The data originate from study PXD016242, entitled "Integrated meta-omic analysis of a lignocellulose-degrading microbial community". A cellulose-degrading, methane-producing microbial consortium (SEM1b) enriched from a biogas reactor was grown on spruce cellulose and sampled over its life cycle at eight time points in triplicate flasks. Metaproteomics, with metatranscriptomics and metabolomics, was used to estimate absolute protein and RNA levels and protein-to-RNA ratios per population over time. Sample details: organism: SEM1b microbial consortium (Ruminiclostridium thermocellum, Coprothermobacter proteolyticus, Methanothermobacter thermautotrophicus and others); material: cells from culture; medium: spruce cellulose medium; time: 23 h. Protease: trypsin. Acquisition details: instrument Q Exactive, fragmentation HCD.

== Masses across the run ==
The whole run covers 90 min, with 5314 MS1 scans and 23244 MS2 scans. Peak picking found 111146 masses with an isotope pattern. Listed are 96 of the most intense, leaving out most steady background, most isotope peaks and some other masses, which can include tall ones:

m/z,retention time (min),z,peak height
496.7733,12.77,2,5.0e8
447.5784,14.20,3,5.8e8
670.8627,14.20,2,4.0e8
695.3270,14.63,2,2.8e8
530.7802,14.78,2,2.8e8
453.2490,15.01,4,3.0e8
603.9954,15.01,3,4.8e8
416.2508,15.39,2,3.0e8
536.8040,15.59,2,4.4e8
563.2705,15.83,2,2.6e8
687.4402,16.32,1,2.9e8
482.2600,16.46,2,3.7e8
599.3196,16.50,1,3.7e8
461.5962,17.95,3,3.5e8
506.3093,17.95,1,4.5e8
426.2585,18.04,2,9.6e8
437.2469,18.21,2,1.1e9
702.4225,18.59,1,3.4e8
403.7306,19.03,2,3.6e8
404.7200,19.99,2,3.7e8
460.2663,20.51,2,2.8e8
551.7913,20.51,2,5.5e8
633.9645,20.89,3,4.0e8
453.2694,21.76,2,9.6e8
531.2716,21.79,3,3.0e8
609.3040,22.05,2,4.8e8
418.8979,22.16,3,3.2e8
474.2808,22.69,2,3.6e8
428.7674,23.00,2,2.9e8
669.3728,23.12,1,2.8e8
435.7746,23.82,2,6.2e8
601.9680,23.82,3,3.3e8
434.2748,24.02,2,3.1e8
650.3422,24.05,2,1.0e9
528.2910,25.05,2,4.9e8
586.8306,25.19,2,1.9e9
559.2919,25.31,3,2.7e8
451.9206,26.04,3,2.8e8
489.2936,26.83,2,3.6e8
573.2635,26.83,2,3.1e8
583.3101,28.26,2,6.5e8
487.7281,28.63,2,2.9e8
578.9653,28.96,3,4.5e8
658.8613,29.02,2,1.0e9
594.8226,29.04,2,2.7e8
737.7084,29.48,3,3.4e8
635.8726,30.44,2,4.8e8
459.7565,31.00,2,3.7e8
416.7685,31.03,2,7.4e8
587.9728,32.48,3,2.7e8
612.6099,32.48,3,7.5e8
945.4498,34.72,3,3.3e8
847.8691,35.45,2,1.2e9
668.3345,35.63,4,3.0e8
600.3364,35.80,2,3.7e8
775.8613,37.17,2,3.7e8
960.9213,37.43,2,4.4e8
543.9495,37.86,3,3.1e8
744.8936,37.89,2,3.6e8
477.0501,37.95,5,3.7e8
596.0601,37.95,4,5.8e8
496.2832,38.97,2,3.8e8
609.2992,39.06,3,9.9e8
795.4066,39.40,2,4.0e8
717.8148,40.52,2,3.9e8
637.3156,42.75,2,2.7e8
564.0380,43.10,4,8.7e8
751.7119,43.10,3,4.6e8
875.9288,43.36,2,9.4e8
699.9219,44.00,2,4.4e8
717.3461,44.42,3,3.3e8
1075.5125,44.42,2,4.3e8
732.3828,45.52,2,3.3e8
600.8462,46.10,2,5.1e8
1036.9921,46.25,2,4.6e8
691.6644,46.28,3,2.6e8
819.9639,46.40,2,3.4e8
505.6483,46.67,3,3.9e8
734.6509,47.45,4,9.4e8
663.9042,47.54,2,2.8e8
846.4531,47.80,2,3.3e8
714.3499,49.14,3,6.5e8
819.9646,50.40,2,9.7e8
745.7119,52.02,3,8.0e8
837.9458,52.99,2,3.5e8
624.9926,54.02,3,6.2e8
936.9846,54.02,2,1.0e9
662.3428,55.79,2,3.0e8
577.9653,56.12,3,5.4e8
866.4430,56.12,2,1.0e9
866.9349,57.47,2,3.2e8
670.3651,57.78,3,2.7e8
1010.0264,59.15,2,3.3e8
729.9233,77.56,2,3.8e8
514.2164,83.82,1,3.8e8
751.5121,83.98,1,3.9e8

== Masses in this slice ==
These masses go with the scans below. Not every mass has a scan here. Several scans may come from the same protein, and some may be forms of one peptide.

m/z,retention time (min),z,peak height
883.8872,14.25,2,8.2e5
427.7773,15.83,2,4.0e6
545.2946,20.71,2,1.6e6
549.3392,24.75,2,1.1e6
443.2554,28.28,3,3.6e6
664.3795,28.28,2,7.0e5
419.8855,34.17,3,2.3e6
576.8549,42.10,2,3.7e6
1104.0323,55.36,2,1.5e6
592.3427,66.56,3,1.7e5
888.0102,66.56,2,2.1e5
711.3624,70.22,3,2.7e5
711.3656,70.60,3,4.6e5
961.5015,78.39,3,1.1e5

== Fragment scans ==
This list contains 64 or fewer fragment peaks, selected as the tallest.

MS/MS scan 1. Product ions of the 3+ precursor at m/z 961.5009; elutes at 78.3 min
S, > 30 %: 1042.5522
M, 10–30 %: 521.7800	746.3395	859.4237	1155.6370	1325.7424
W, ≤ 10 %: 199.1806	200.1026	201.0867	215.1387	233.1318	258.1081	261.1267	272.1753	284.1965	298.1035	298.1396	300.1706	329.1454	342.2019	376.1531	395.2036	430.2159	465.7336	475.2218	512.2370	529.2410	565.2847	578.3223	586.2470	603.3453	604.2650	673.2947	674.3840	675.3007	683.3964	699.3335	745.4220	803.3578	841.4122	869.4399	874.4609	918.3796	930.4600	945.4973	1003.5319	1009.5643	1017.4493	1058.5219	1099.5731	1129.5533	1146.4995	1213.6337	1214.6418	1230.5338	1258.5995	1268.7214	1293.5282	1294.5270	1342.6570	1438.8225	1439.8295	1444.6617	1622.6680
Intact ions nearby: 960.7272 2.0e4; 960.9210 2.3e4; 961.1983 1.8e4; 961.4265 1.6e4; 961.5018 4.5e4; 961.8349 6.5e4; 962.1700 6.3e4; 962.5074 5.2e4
Putative peptide: M(+15.99)LDVEAALAQAEGELGIIPAEAASEIVR, probability 0.99
From: Adenylosuccinate lyase (purB, O27580, Methanothermobacter thermautotrophicus)
Marked peaks: 603.3453 -> y5; 674.3840 -> y6; 745.4220 -> y7; 874.4609 -> y8; 945.4973 -> y9; 1042.5522 -> y10; 521.7800 -> y10++; 1155.6370 -> y11; 578.3223 -> y11++; 1268.7214 -> y12; 1325.7424 -> y13; 1438.8225 -> y14; 261.1267 -> b2; 376.1531 -> b3; 475.2218 -> b4; 604.2650 -> b5; 675.3007 -> b6; 746.3395 -> b7; 859.4237 -> b8; 930.4600 -> b9; 1058.5219 -> b10; 1129.5533 -> b11; 1258.5995 -> b12; 1444.6617 -> b14; 1003.5319 -> y20-H2O++; 841.4122 -> b8-H2O; 233.1318 -> a2; 200.1026 -> int(AQ); 201.0867 -> int(EA); 258.1081 -> int(AEG); 284.1965 -> int(LGI); 298.1396 -> int(PAE); 329.1454 -> int(QAE); 342.2019 -> int(EIV); 1439.8295 -> y14 iso1
Further peaks fit a co-eluting peptide: IWDNVM(+15.99)EVDGAYSYDK [z=2] - 300.1706 -> b2; 512.2370 -> y4; 529.2410 -> b4; 803.3578 -> y7; 918.3796 -> y8; 1017.4493 -> y9; 1146.4995 -> y10; 1293.5282 -> y11

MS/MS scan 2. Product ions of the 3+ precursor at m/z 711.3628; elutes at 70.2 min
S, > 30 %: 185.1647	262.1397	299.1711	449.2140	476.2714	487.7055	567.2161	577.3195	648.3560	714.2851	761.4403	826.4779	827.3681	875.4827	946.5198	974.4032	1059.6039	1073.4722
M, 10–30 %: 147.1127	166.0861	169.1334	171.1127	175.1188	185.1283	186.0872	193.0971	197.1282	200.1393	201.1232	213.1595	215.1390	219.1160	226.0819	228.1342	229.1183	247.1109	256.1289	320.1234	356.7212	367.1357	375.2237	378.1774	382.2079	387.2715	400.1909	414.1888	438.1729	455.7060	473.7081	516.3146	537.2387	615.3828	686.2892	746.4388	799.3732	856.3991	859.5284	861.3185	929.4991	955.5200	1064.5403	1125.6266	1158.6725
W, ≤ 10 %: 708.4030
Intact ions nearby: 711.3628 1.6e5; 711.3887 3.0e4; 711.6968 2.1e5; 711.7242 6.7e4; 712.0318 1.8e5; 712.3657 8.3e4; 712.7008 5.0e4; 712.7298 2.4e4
Putative peptide: DNHAEFIM(+15.99)VLANIATTLDK, probability 0.99
From: Adenylosuccinate lyase (purB, O27580, Methanothermobacter thermautotrophicus)
Marked peaks: 147.1127 -> y1; 262.1397 -> y2; 375.2237 -> y3; 476.2714 -> y4; 577.3195 -> y5; 648.3560 -> y6; 761.4403 -> y7; 875.4827 -> y8; 946.5198 -> y9; 1059.6039 -> y10; 1158.6725 -> y11; 367.1357 -> b3; 438.1729 -> b4; 567.2161 -> b5; 714.2851 -> b6; 827.3681 -> b7; 414.1888 -> b7++; 974.4032 -> b8; 487.7055 -> b8++; 1073.4722 -> b9; 537.2387 -> b9++; 929.4991 -> y9-NH3; 686.2892 -> a6; 799.3732 -> a7; 185.1283 -> int(LA); 185.1647 -> int(VL-CO); 186.0872 -> int(AN); 197.1282 -> int(TL-H2O); 200.1393 -> int(NI-CO); 201.1232 -> int(LD-CO); 213.1595 -> int(VL); 215.1390 -> int(TL); 219.1160 -> int(M(+15.99)V-CO); 228.1342 -> int(NI); 229.1183 -> int(LD); 247.1109 -> int(M(+15.99)V); 299.1711 -> int(LAN)

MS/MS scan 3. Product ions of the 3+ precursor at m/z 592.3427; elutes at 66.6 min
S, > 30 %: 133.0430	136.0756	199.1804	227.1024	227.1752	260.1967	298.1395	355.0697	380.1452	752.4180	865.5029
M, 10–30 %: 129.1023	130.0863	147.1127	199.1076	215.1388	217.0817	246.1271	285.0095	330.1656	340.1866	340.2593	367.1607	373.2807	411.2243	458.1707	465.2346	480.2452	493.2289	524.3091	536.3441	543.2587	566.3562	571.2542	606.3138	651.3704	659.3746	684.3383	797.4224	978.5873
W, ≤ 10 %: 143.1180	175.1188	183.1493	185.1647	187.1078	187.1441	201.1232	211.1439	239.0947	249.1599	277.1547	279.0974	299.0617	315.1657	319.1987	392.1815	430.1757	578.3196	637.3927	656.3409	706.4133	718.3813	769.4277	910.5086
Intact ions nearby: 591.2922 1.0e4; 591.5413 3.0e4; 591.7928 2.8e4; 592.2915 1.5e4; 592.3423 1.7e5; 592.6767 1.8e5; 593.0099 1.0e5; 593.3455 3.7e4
Putative peptide: IILPEAC(+57.02)ILTDYILK, probability 0.99
From: Adenylosuccinate lyase (purB, O27580, Methanothermobacter thermautotrophicus)
Marked peaks: 147.1127 -> y1; 260.1967 -> y2; 373.2807 -> y3; 187.1441 -> y3++; 536.3441 -> y4; 651.3704 -> y5; 752.4180 -> y6; 865.5029 -> y7; 978.5873 -> y8; 718.3813 -> y12++; 227.1752 -> b2; 340.2593 -> b3; 566.3562 -> b5; 637.3927 -> b6; 797.4224 -> b7; 910.5086 -> b8; 129.1023 -> y1-H2O; 130.0863 -> y1-NH3; 199.1804 -> a2; 769.4277 -> a7; 183.1493 -> int(LP-CO); 199.1076 -> int(PE-CO); 211.1439 -> int(LP); 215.1388 -> int(LT); 217.0817 -> int(TD); 227.1024 -> int(PE); 249.1599 -> int(YI-CO); 277.1547 -> int(YI); 279.0974 -> int(DY); 298.1395 -> int(PEA); 330.1656 -> int(LTD); 340.1866 -> int(LPE); 380.1452 -> int(TDY); 392.1815 -> int(DYI); 411.2243 -> int(LPEA); 458.1707 -> int(PEAC(+57.02)); 493.2289 -> int(LTDY); 571.2542 -> int(PEAC(+57.02)I); 684.3383 -> int(PEAC(+57.02)IL); 133.0430 -> C(cam) immonium; 136.0756 -> Y immonium

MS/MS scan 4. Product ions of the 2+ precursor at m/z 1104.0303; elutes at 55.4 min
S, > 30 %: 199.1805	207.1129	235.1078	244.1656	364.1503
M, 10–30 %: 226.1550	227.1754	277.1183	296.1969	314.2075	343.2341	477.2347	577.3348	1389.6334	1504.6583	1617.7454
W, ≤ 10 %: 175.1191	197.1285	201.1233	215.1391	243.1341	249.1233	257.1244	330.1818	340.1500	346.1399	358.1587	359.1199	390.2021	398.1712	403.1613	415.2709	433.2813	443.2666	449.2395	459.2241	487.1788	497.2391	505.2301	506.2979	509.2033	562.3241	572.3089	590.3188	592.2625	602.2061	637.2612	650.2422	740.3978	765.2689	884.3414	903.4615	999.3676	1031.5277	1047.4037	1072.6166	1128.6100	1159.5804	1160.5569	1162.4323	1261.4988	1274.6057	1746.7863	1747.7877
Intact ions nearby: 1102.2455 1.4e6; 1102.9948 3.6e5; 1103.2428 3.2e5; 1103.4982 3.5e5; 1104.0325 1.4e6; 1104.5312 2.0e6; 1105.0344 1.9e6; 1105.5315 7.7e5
Putative peptide: unknown

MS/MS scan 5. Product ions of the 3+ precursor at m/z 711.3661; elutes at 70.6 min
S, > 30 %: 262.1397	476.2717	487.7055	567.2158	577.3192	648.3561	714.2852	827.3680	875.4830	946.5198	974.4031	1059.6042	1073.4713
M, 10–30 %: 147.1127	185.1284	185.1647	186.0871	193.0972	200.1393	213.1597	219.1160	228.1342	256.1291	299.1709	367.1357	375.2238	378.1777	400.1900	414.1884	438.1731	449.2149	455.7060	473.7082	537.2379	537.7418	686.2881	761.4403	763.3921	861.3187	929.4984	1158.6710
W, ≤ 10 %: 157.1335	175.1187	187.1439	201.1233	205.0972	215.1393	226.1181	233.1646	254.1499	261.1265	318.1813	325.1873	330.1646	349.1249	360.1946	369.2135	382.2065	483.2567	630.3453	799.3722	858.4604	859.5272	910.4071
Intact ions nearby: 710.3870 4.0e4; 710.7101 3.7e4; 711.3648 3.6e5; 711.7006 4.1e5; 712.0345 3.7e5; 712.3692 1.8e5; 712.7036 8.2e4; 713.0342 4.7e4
The same precursor as scan 2 and at about the same time. Recurring here: that scan's y4, y5, y6, y7, y8, y9, y10 and y11.
Putative peptide: DNHAEFIM(+15.99)VLANIATTLDK, probability 0.99
From: Adenylosuccinate lyase (purB, O27580, Methanothermobacter thermautotrophicus)
Marked peaks: 147.1127 -> y1; 262.1397 -> y2; 375.2238 -> y3; 476.2717 -> y4; 577.3192 -> y5; 648.3561 -> y6; 761.4403 -> y7; 875.4830 -> y8; 946.5198 -> y9; 1059.6042 -> y10; 1158.6710 -> y11; 367.1357 -> b3; 438.1731 -> b4; 567.2158 -> b5; 714.2852 -> b6; 827.3680 -> b7; 414.1884 -> b7++; 974.4031 -> b8; 487.7055 -> b8++; 1073.4713 -> b9; 537.2379 -> b9++; 630.3453 -> y6-H2O; 858.4604 -> y8-NH3; 929.4984 -> y9-NH3; 349.1249 -> b3-H2O; 910.4071 -> b8-CH4SO; 686.2881 -> a6; 799.3722 -> a7; 157.1335 -> int(LA-CO); 185.1284 -> int(LA); 185.1647 -> int(VL-CO); 186.0871 -> int(AN); 187.1439 -> int(TL-CO); 200.1393 -> int(NI-CO); 213.1597 -> int(VL); 215.1393 -> int(TL); 228.1342 -> int(NI); 261.1265 -> int(IM(+15.99)); 299.1709 -> int(LAN); 330.1646 -> int(TLD); 360.1946 -> int(IM(+15.99)V); 537.7418 -> b9++ iso1

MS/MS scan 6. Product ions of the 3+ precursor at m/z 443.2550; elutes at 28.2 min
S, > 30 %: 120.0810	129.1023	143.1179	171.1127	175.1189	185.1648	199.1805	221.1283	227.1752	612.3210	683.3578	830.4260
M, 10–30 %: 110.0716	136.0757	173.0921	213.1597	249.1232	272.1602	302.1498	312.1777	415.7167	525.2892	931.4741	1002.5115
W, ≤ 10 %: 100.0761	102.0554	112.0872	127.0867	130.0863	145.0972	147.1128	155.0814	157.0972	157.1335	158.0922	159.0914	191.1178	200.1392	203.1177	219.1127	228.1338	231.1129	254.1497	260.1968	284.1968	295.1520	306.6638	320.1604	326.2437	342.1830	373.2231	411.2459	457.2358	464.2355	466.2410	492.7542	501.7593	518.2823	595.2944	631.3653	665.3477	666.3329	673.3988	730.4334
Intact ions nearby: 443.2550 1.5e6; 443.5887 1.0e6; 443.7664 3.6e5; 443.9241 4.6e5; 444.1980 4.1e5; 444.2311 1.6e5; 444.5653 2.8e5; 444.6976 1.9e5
Putative peptide: ILVATFASNVHR, probability 0.98
From: Ribonuclease J (rnj, A3DF05, Acetivibrio thermocellus)
Marked peaks: 175.1189 -> y1; 312.1777 -> y2; 411.2459 -> y3; 525.2892 -> y4; 612.3210 -> y5; 306.6638 -> y5++; 683.3578 -> y6; 342.1830 -> y6++; 830.4260 -> y7; 415.7167 -> y7++; 931.4741 -> y8; 466.2410 -> y8++; 1002.5115 -> y9; 501.7593 -> y9++; 227.1752 -> b2; 326.2437 -> b3; 158.0922 -> y1-NH3; 295.1520 -> y2-NH3; 595.2944 -> y5-NH3; 665.3477 -> y6-H2O; 666.3329 -> y6-NH3; 457.2358 -> y8-H2O++; 492.7542 -> y9-H2O++; 199.1805 -> a2; 143.1179 -> int(VA-CO); 145.0972 -> int(AT-CO); 155.0814 -> int(AT-H2O); 171.1127 -> int(VA); 173.0921 -> int(AT); 185.1648 -> int(LV-CO); 191.1178 -> int(FA-CO); 213.1597 -> int(LV); 219.1127 -> int(FA); 221.1283 -> int(TF-CO); 231.1129 -> int(TF-H2O); 249.1232 -> int(TF); 254.1497 -> int(VAT-H2O); 272.1602 -> int(VAT); 284.1968 -> int(LVA); 302.1498 -> int(ATF-H2O); 320.1604 -> int(ATF); 110.0716 -> H immonium; 112.0872 -> R-NH3 immonium; 120.0810 -> F immonium

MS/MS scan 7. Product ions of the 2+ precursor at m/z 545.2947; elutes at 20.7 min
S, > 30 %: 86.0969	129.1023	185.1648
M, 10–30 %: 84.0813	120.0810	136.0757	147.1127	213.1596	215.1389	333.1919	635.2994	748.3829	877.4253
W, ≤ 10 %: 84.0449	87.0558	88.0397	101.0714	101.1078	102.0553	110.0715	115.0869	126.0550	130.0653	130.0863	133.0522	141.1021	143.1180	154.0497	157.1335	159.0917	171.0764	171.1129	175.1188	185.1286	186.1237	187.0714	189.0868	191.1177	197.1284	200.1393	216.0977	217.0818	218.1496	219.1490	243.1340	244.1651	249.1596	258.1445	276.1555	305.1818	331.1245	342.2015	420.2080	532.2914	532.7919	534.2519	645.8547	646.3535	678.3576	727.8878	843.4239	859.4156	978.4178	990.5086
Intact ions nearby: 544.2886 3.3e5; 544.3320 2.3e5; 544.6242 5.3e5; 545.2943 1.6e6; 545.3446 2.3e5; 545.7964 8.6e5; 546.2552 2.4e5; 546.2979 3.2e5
Putative peptide: VLELTNDSAK, probability 0.99
From: Ribonuclease J (rnj, A3DF05, Acetivibrio thermocellus)
Marked peaks: 147.1127 -> y1; 218.1496 -> y2; 305.1818 -> y3; 420.2080 -> y4; 534.2519 -> y5; 635.2994 -> y6; 748.3829 -> y7; 877.4253 -> y8; 990.5086 -> y9; 213.1596 -> b2; 342.2015 -> b3; 129.1023 -> y1-H2O; 130.0863 -> y1-NH3; 200.1393 -> y2-H2O; 859.4156 -> y8-H2O; 185.1648 -> a2; 197.1284 -> int(LT-H2O); 215.1389 -> int(LT); 216.0977 -> int(TN); 243.1340 -> int(LE); 331.1245 -> int(TND); 84.0449 -> E-H2O immonium; 84.0813 -> K-NH3 immonium; 86.0969 -> L/I immonium; 87.0558 -> N immonium; 88.0397 -> D immonium; 101.1078 -> K immonium; 102.0553 -> E immonium

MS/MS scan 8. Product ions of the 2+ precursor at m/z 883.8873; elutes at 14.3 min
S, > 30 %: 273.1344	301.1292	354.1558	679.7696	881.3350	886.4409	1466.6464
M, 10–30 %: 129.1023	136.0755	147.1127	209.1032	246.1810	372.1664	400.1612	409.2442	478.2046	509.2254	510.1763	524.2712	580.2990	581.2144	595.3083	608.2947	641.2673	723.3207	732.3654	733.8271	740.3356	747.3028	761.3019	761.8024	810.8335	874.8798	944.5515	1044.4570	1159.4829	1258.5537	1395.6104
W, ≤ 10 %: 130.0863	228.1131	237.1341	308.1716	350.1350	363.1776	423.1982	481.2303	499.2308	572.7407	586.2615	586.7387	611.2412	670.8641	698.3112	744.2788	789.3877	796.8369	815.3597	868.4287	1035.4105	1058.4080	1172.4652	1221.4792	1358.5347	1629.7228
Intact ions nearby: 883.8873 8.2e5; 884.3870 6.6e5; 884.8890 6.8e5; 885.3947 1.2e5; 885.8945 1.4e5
Putative peptide: unknown

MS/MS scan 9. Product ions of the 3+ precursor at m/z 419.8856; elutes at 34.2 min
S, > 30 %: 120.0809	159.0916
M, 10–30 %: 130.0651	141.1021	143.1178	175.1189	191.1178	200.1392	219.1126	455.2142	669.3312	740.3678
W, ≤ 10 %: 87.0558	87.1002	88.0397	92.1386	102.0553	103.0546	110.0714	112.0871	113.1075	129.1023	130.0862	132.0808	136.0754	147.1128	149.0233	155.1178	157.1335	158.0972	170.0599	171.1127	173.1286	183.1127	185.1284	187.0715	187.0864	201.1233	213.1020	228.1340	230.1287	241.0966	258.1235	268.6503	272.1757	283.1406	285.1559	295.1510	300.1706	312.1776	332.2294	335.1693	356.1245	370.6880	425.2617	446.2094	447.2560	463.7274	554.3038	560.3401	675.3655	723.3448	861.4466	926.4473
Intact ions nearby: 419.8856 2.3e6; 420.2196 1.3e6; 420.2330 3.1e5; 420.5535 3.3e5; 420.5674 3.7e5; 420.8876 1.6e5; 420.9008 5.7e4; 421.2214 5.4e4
Putative peptide: FAIWADEIHR, probability 0.50; or FALWADEIHR, probability 0.50
Mass alone cannot separate the I and L versions.
From: Adenylosuccinate lyase (purB, O27580, Methanothermobacter thermautotrophicus)
Marked peaks for the first candidate: 175.1189 -> y1; 312.1776 -> y2; 425.2617 -> y3; 554.3038 -> y4; 669.3312 -> y5; 335.1693 -> y5++; 740.3678 -> y6; 370.6880 -> y6++; 926.4473 -> y7; 463.7274 -> y7++; 219.1126 -> b2; 295.1510 -> y2-NH3; 268.6503 -> y4-H2O++; 723.3448 -> y6-NH3; 455.2142 -> y7-NH3++; 191.1178 -> a2; 157.1335 -> int(AI-CO); 185.1284 -> int(AI); 187.0715 -> int(AD); 230.1287 -> int(WA-CO); 258.1235 -> int(WA); 272.1757 -> int(IW-CO); 300.1706 -> int(IW); 88.0397 -> D immonium; 102.0553 -> E immonium; 110.0714 -> H immonium; 112.0871 -> R-NH3 immonium; 120.0809 -> F immonium; 159.0916 -> W immonium

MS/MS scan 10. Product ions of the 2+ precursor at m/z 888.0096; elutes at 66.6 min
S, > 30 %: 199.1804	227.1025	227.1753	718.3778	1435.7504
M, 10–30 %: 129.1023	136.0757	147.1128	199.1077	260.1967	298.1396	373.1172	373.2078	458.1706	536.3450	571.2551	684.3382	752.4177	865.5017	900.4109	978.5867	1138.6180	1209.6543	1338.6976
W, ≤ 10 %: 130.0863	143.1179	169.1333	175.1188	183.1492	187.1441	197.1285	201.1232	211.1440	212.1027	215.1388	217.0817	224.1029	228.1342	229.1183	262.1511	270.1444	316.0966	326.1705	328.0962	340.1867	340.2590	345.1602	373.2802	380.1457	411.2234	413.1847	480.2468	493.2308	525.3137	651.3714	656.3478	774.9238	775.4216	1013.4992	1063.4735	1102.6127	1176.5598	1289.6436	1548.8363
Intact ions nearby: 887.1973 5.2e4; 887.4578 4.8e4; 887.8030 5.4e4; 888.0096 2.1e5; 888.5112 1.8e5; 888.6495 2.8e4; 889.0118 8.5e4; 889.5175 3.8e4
The same neutral mass as scan 3, at another charge and at about the same time. The peaks in common include that scan's y2, y3, y4, y5, y6, y7, y8 and y12++.
Putative peptide: IILPEAC(+57.02)ILTDYILK, probability 0.99
From: Adenylosuccinate lyase (purB, O27580, Methanothermobacter thermautotrophicus)
Marked peaks: 147.1128 -> y1; 260.1967 -> y2; 373.2802 -> y3; 536.3450 -> y4; 651.3714 -> y5; 752.4177 -> y6; 865.5017 -> y7; 978.5867 -> y8; 1138.6180 -> y9; 1209.6543 -> y10; 1338.6976 -> y11; 1435.7504 -> y12; 718.3778 -> y12++; 1548.8363 -> y13; 774.9238 -> y13++; 227.1753 -> b2; 340.2590 -> b3; 129.1023 -> y1-H2O; 130.0863 -> y1-NH3; 199.1804 -> a2; 183.1492 -> int(LP-CO); 187.1441 -> int(LT-CO); 197.1285 -> int(LT-H2O); 199.1077 -> int(PE-CO); 211.1440 -> int(LP); 215.1388 -> int(LT); 217.0817 -> int(TD); 227.1025 -> int(PE); 298.1396 -> int(PEA); 340.1867 -> int(LPE); 345.1602 -> int(AC(+57.02)I); 380.1457 -> int(TDY); 411.2234 -> int(LPEA); 458.1706 -> int(PEAC(+57.02)); 493.2308 -> int(LTDY); 571.2551 -> int(PEAC(+57.02)I); 684.3382 -> int(PEAC(+57.02)IL); 136.0757 -> Y immonium; 775.4216 -> y13++ iso1

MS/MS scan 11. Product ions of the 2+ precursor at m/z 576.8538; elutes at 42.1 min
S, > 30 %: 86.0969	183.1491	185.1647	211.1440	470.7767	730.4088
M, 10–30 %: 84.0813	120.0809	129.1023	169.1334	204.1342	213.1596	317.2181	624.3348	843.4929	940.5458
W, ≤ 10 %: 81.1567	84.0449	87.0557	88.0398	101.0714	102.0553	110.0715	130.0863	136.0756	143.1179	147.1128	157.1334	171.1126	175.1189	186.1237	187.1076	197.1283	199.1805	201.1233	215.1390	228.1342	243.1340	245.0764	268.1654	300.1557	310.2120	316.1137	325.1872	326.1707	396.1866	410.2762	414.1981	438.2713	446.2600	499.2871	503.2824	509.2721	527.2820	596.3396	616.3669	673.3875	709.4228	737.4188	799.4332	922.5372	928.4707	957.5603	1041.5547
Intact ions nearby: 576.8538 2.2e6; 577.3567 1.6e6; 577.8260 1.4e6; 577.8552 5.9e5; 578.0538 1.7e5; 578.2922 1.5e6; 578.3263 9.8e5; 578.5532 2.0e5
Putative peptide: VIPLGGLGEIGK, probability 0.99
From: Ribonuclease J (rnj, A3DF05, Acetivibrio thermocellus)
Marked peaks: 147.1128 -> y1; 204.1342 -> y2; 317.2181 -> y3; 446.2600 -> y4; 503.2824 -> y5; 616.3669 -> y6; 673.3875 -> y7; 730.4088 -> y8; 843.4929 -> y9; 940.5458 -> y10; 470.7767 -> y10++; 213.1596 -> b2; 310.2120 -> b3; 129.1023 -> y1-H2O; 130.0863 -> y1-NH3; 186.1237 -> y2-H2O; 187.1076 -> y2-NH3; 922.5372 -> y10-H2O; 185.1647 -> a2; 143.1179 -> int(LG-CO); 171.1126 -> int(LG); 183.1491 -> int(IP-CO); 211.1440 -> int(IP); 215.1390 -> int(EI-CO); 228.1342 -> int(LGG); 243.1340 -> int(EI); 268.1654 -> int(PLG); 300.1557 -> int(LGE); 325.1872 -> int(PLGG); 438.2713 -> int(PLGGL); 84.0449 -> E-H2O immonium; 84.0813 -> K-NH3 immonium; 86.0969 -> L/I immonium; 102.0553 -> E immonium

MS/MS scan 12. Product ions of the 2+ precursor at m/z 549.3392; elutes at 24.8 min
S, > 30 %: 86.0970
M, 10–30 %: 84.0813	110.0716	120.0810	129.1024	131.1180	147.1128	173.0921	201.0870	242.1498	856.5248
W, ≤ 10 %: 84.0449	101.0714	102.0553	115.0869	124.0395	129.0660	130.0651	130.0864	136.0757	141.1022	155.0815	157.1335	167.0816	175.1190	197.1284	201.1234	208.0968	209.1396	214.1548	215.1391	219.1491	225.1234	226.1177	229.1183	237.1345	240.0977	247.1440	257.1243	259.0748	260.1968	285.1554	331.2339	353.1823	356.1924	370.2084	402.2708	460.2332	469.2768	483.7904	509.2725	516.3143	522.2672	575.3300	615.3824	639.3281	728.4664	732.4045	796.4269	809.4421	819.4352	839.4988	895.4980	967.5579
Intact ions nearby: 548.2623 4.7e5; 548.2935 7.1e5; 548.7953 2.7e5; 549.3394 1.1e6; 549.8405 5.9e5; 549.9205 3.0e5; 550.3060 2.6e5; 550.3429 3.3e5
Putative peptide: IQQIVNAAIK, probability 0.99
From: Ribonuclease J (rnj, A3DF05, Acetivibrio thermocellus)
Marked peaks: 147.1128 -> y1; 260.1968 -> y2; 331.2339 -> y3; 402.2708 -> y4; 516.3143 -> y5; 615.3824 -> y6; 728.4664 -> y7; 856.5248 -> y8; 242.1498 -> b2; 370.2084 -> b3; 129.1024 -> y1-H2O; 130.0864 -> y1-NH3; 839.4988 -> y8-NH3; 967.5579 -> y9-NH3; 225.1234 -> b2-NH3; 353.1823 -> b3-NH3; 214.1548 -> a2; 257.1243 -> int(QQ); 285.1554 -> int(VNA); 356.1924 -> int(VNAA); 469.2768 -> int(QQIV); 84.0449 -> Q-NH3 immonium; 84.0813 -> K-NH3 immonium; 86.0970 -> L/I immonium; 101.0714 -> Q immonium

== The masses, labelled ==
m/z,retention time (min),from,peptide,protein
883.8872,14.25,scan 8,no label,-
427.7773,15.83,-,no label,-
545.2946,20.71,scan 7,VLELTNDSAK,rnj
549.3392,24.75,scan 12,IQQIVNAAIK,rnj
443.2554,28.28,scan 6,ILVATFASNVHR,rnj
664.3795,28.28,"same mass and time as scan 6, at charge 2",ILVATFASNVHR,rnj
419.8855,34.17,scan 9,FAIWADEIHR (I or L uncertain),purB
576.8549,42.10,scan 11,VIPLGGLGEIGK,rnj
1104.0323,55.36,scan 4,no label,-
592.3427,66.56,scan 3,IILPEAC(+57.02)ILTDYILK,purB
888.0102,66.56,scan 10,IILPEAC(+57.02)ILTDYILK,purB
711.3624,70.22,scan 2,DNHAEFIM(+15.99)VLANIATTLDK,purB
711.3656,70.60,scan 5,DNHAEFIM(+15.99)VLANIATTLDK,purB
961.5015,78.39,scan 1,M(+15.99)LDVEAALAQAEGELGIIPAEAASEIVR,purB

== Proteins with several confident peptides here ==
- Scans 1, 2, 3, 5, 9 and 10: 4 peptides of Adenylosuccinate lyase (purB, O27580, Methanothermobacter thermautotrophicus). These scans cover residues 28-55, 163-172, 229-247 and 324-338 of its 449 residues.
- Scans 6, 7, 11 and 12: 4 peptides of Ribonuclease J (rnj, A3DF05, Acetivibrio thermocellus). These scans cover residues 10-21, 226-247 and 421-430 of its 555 residues.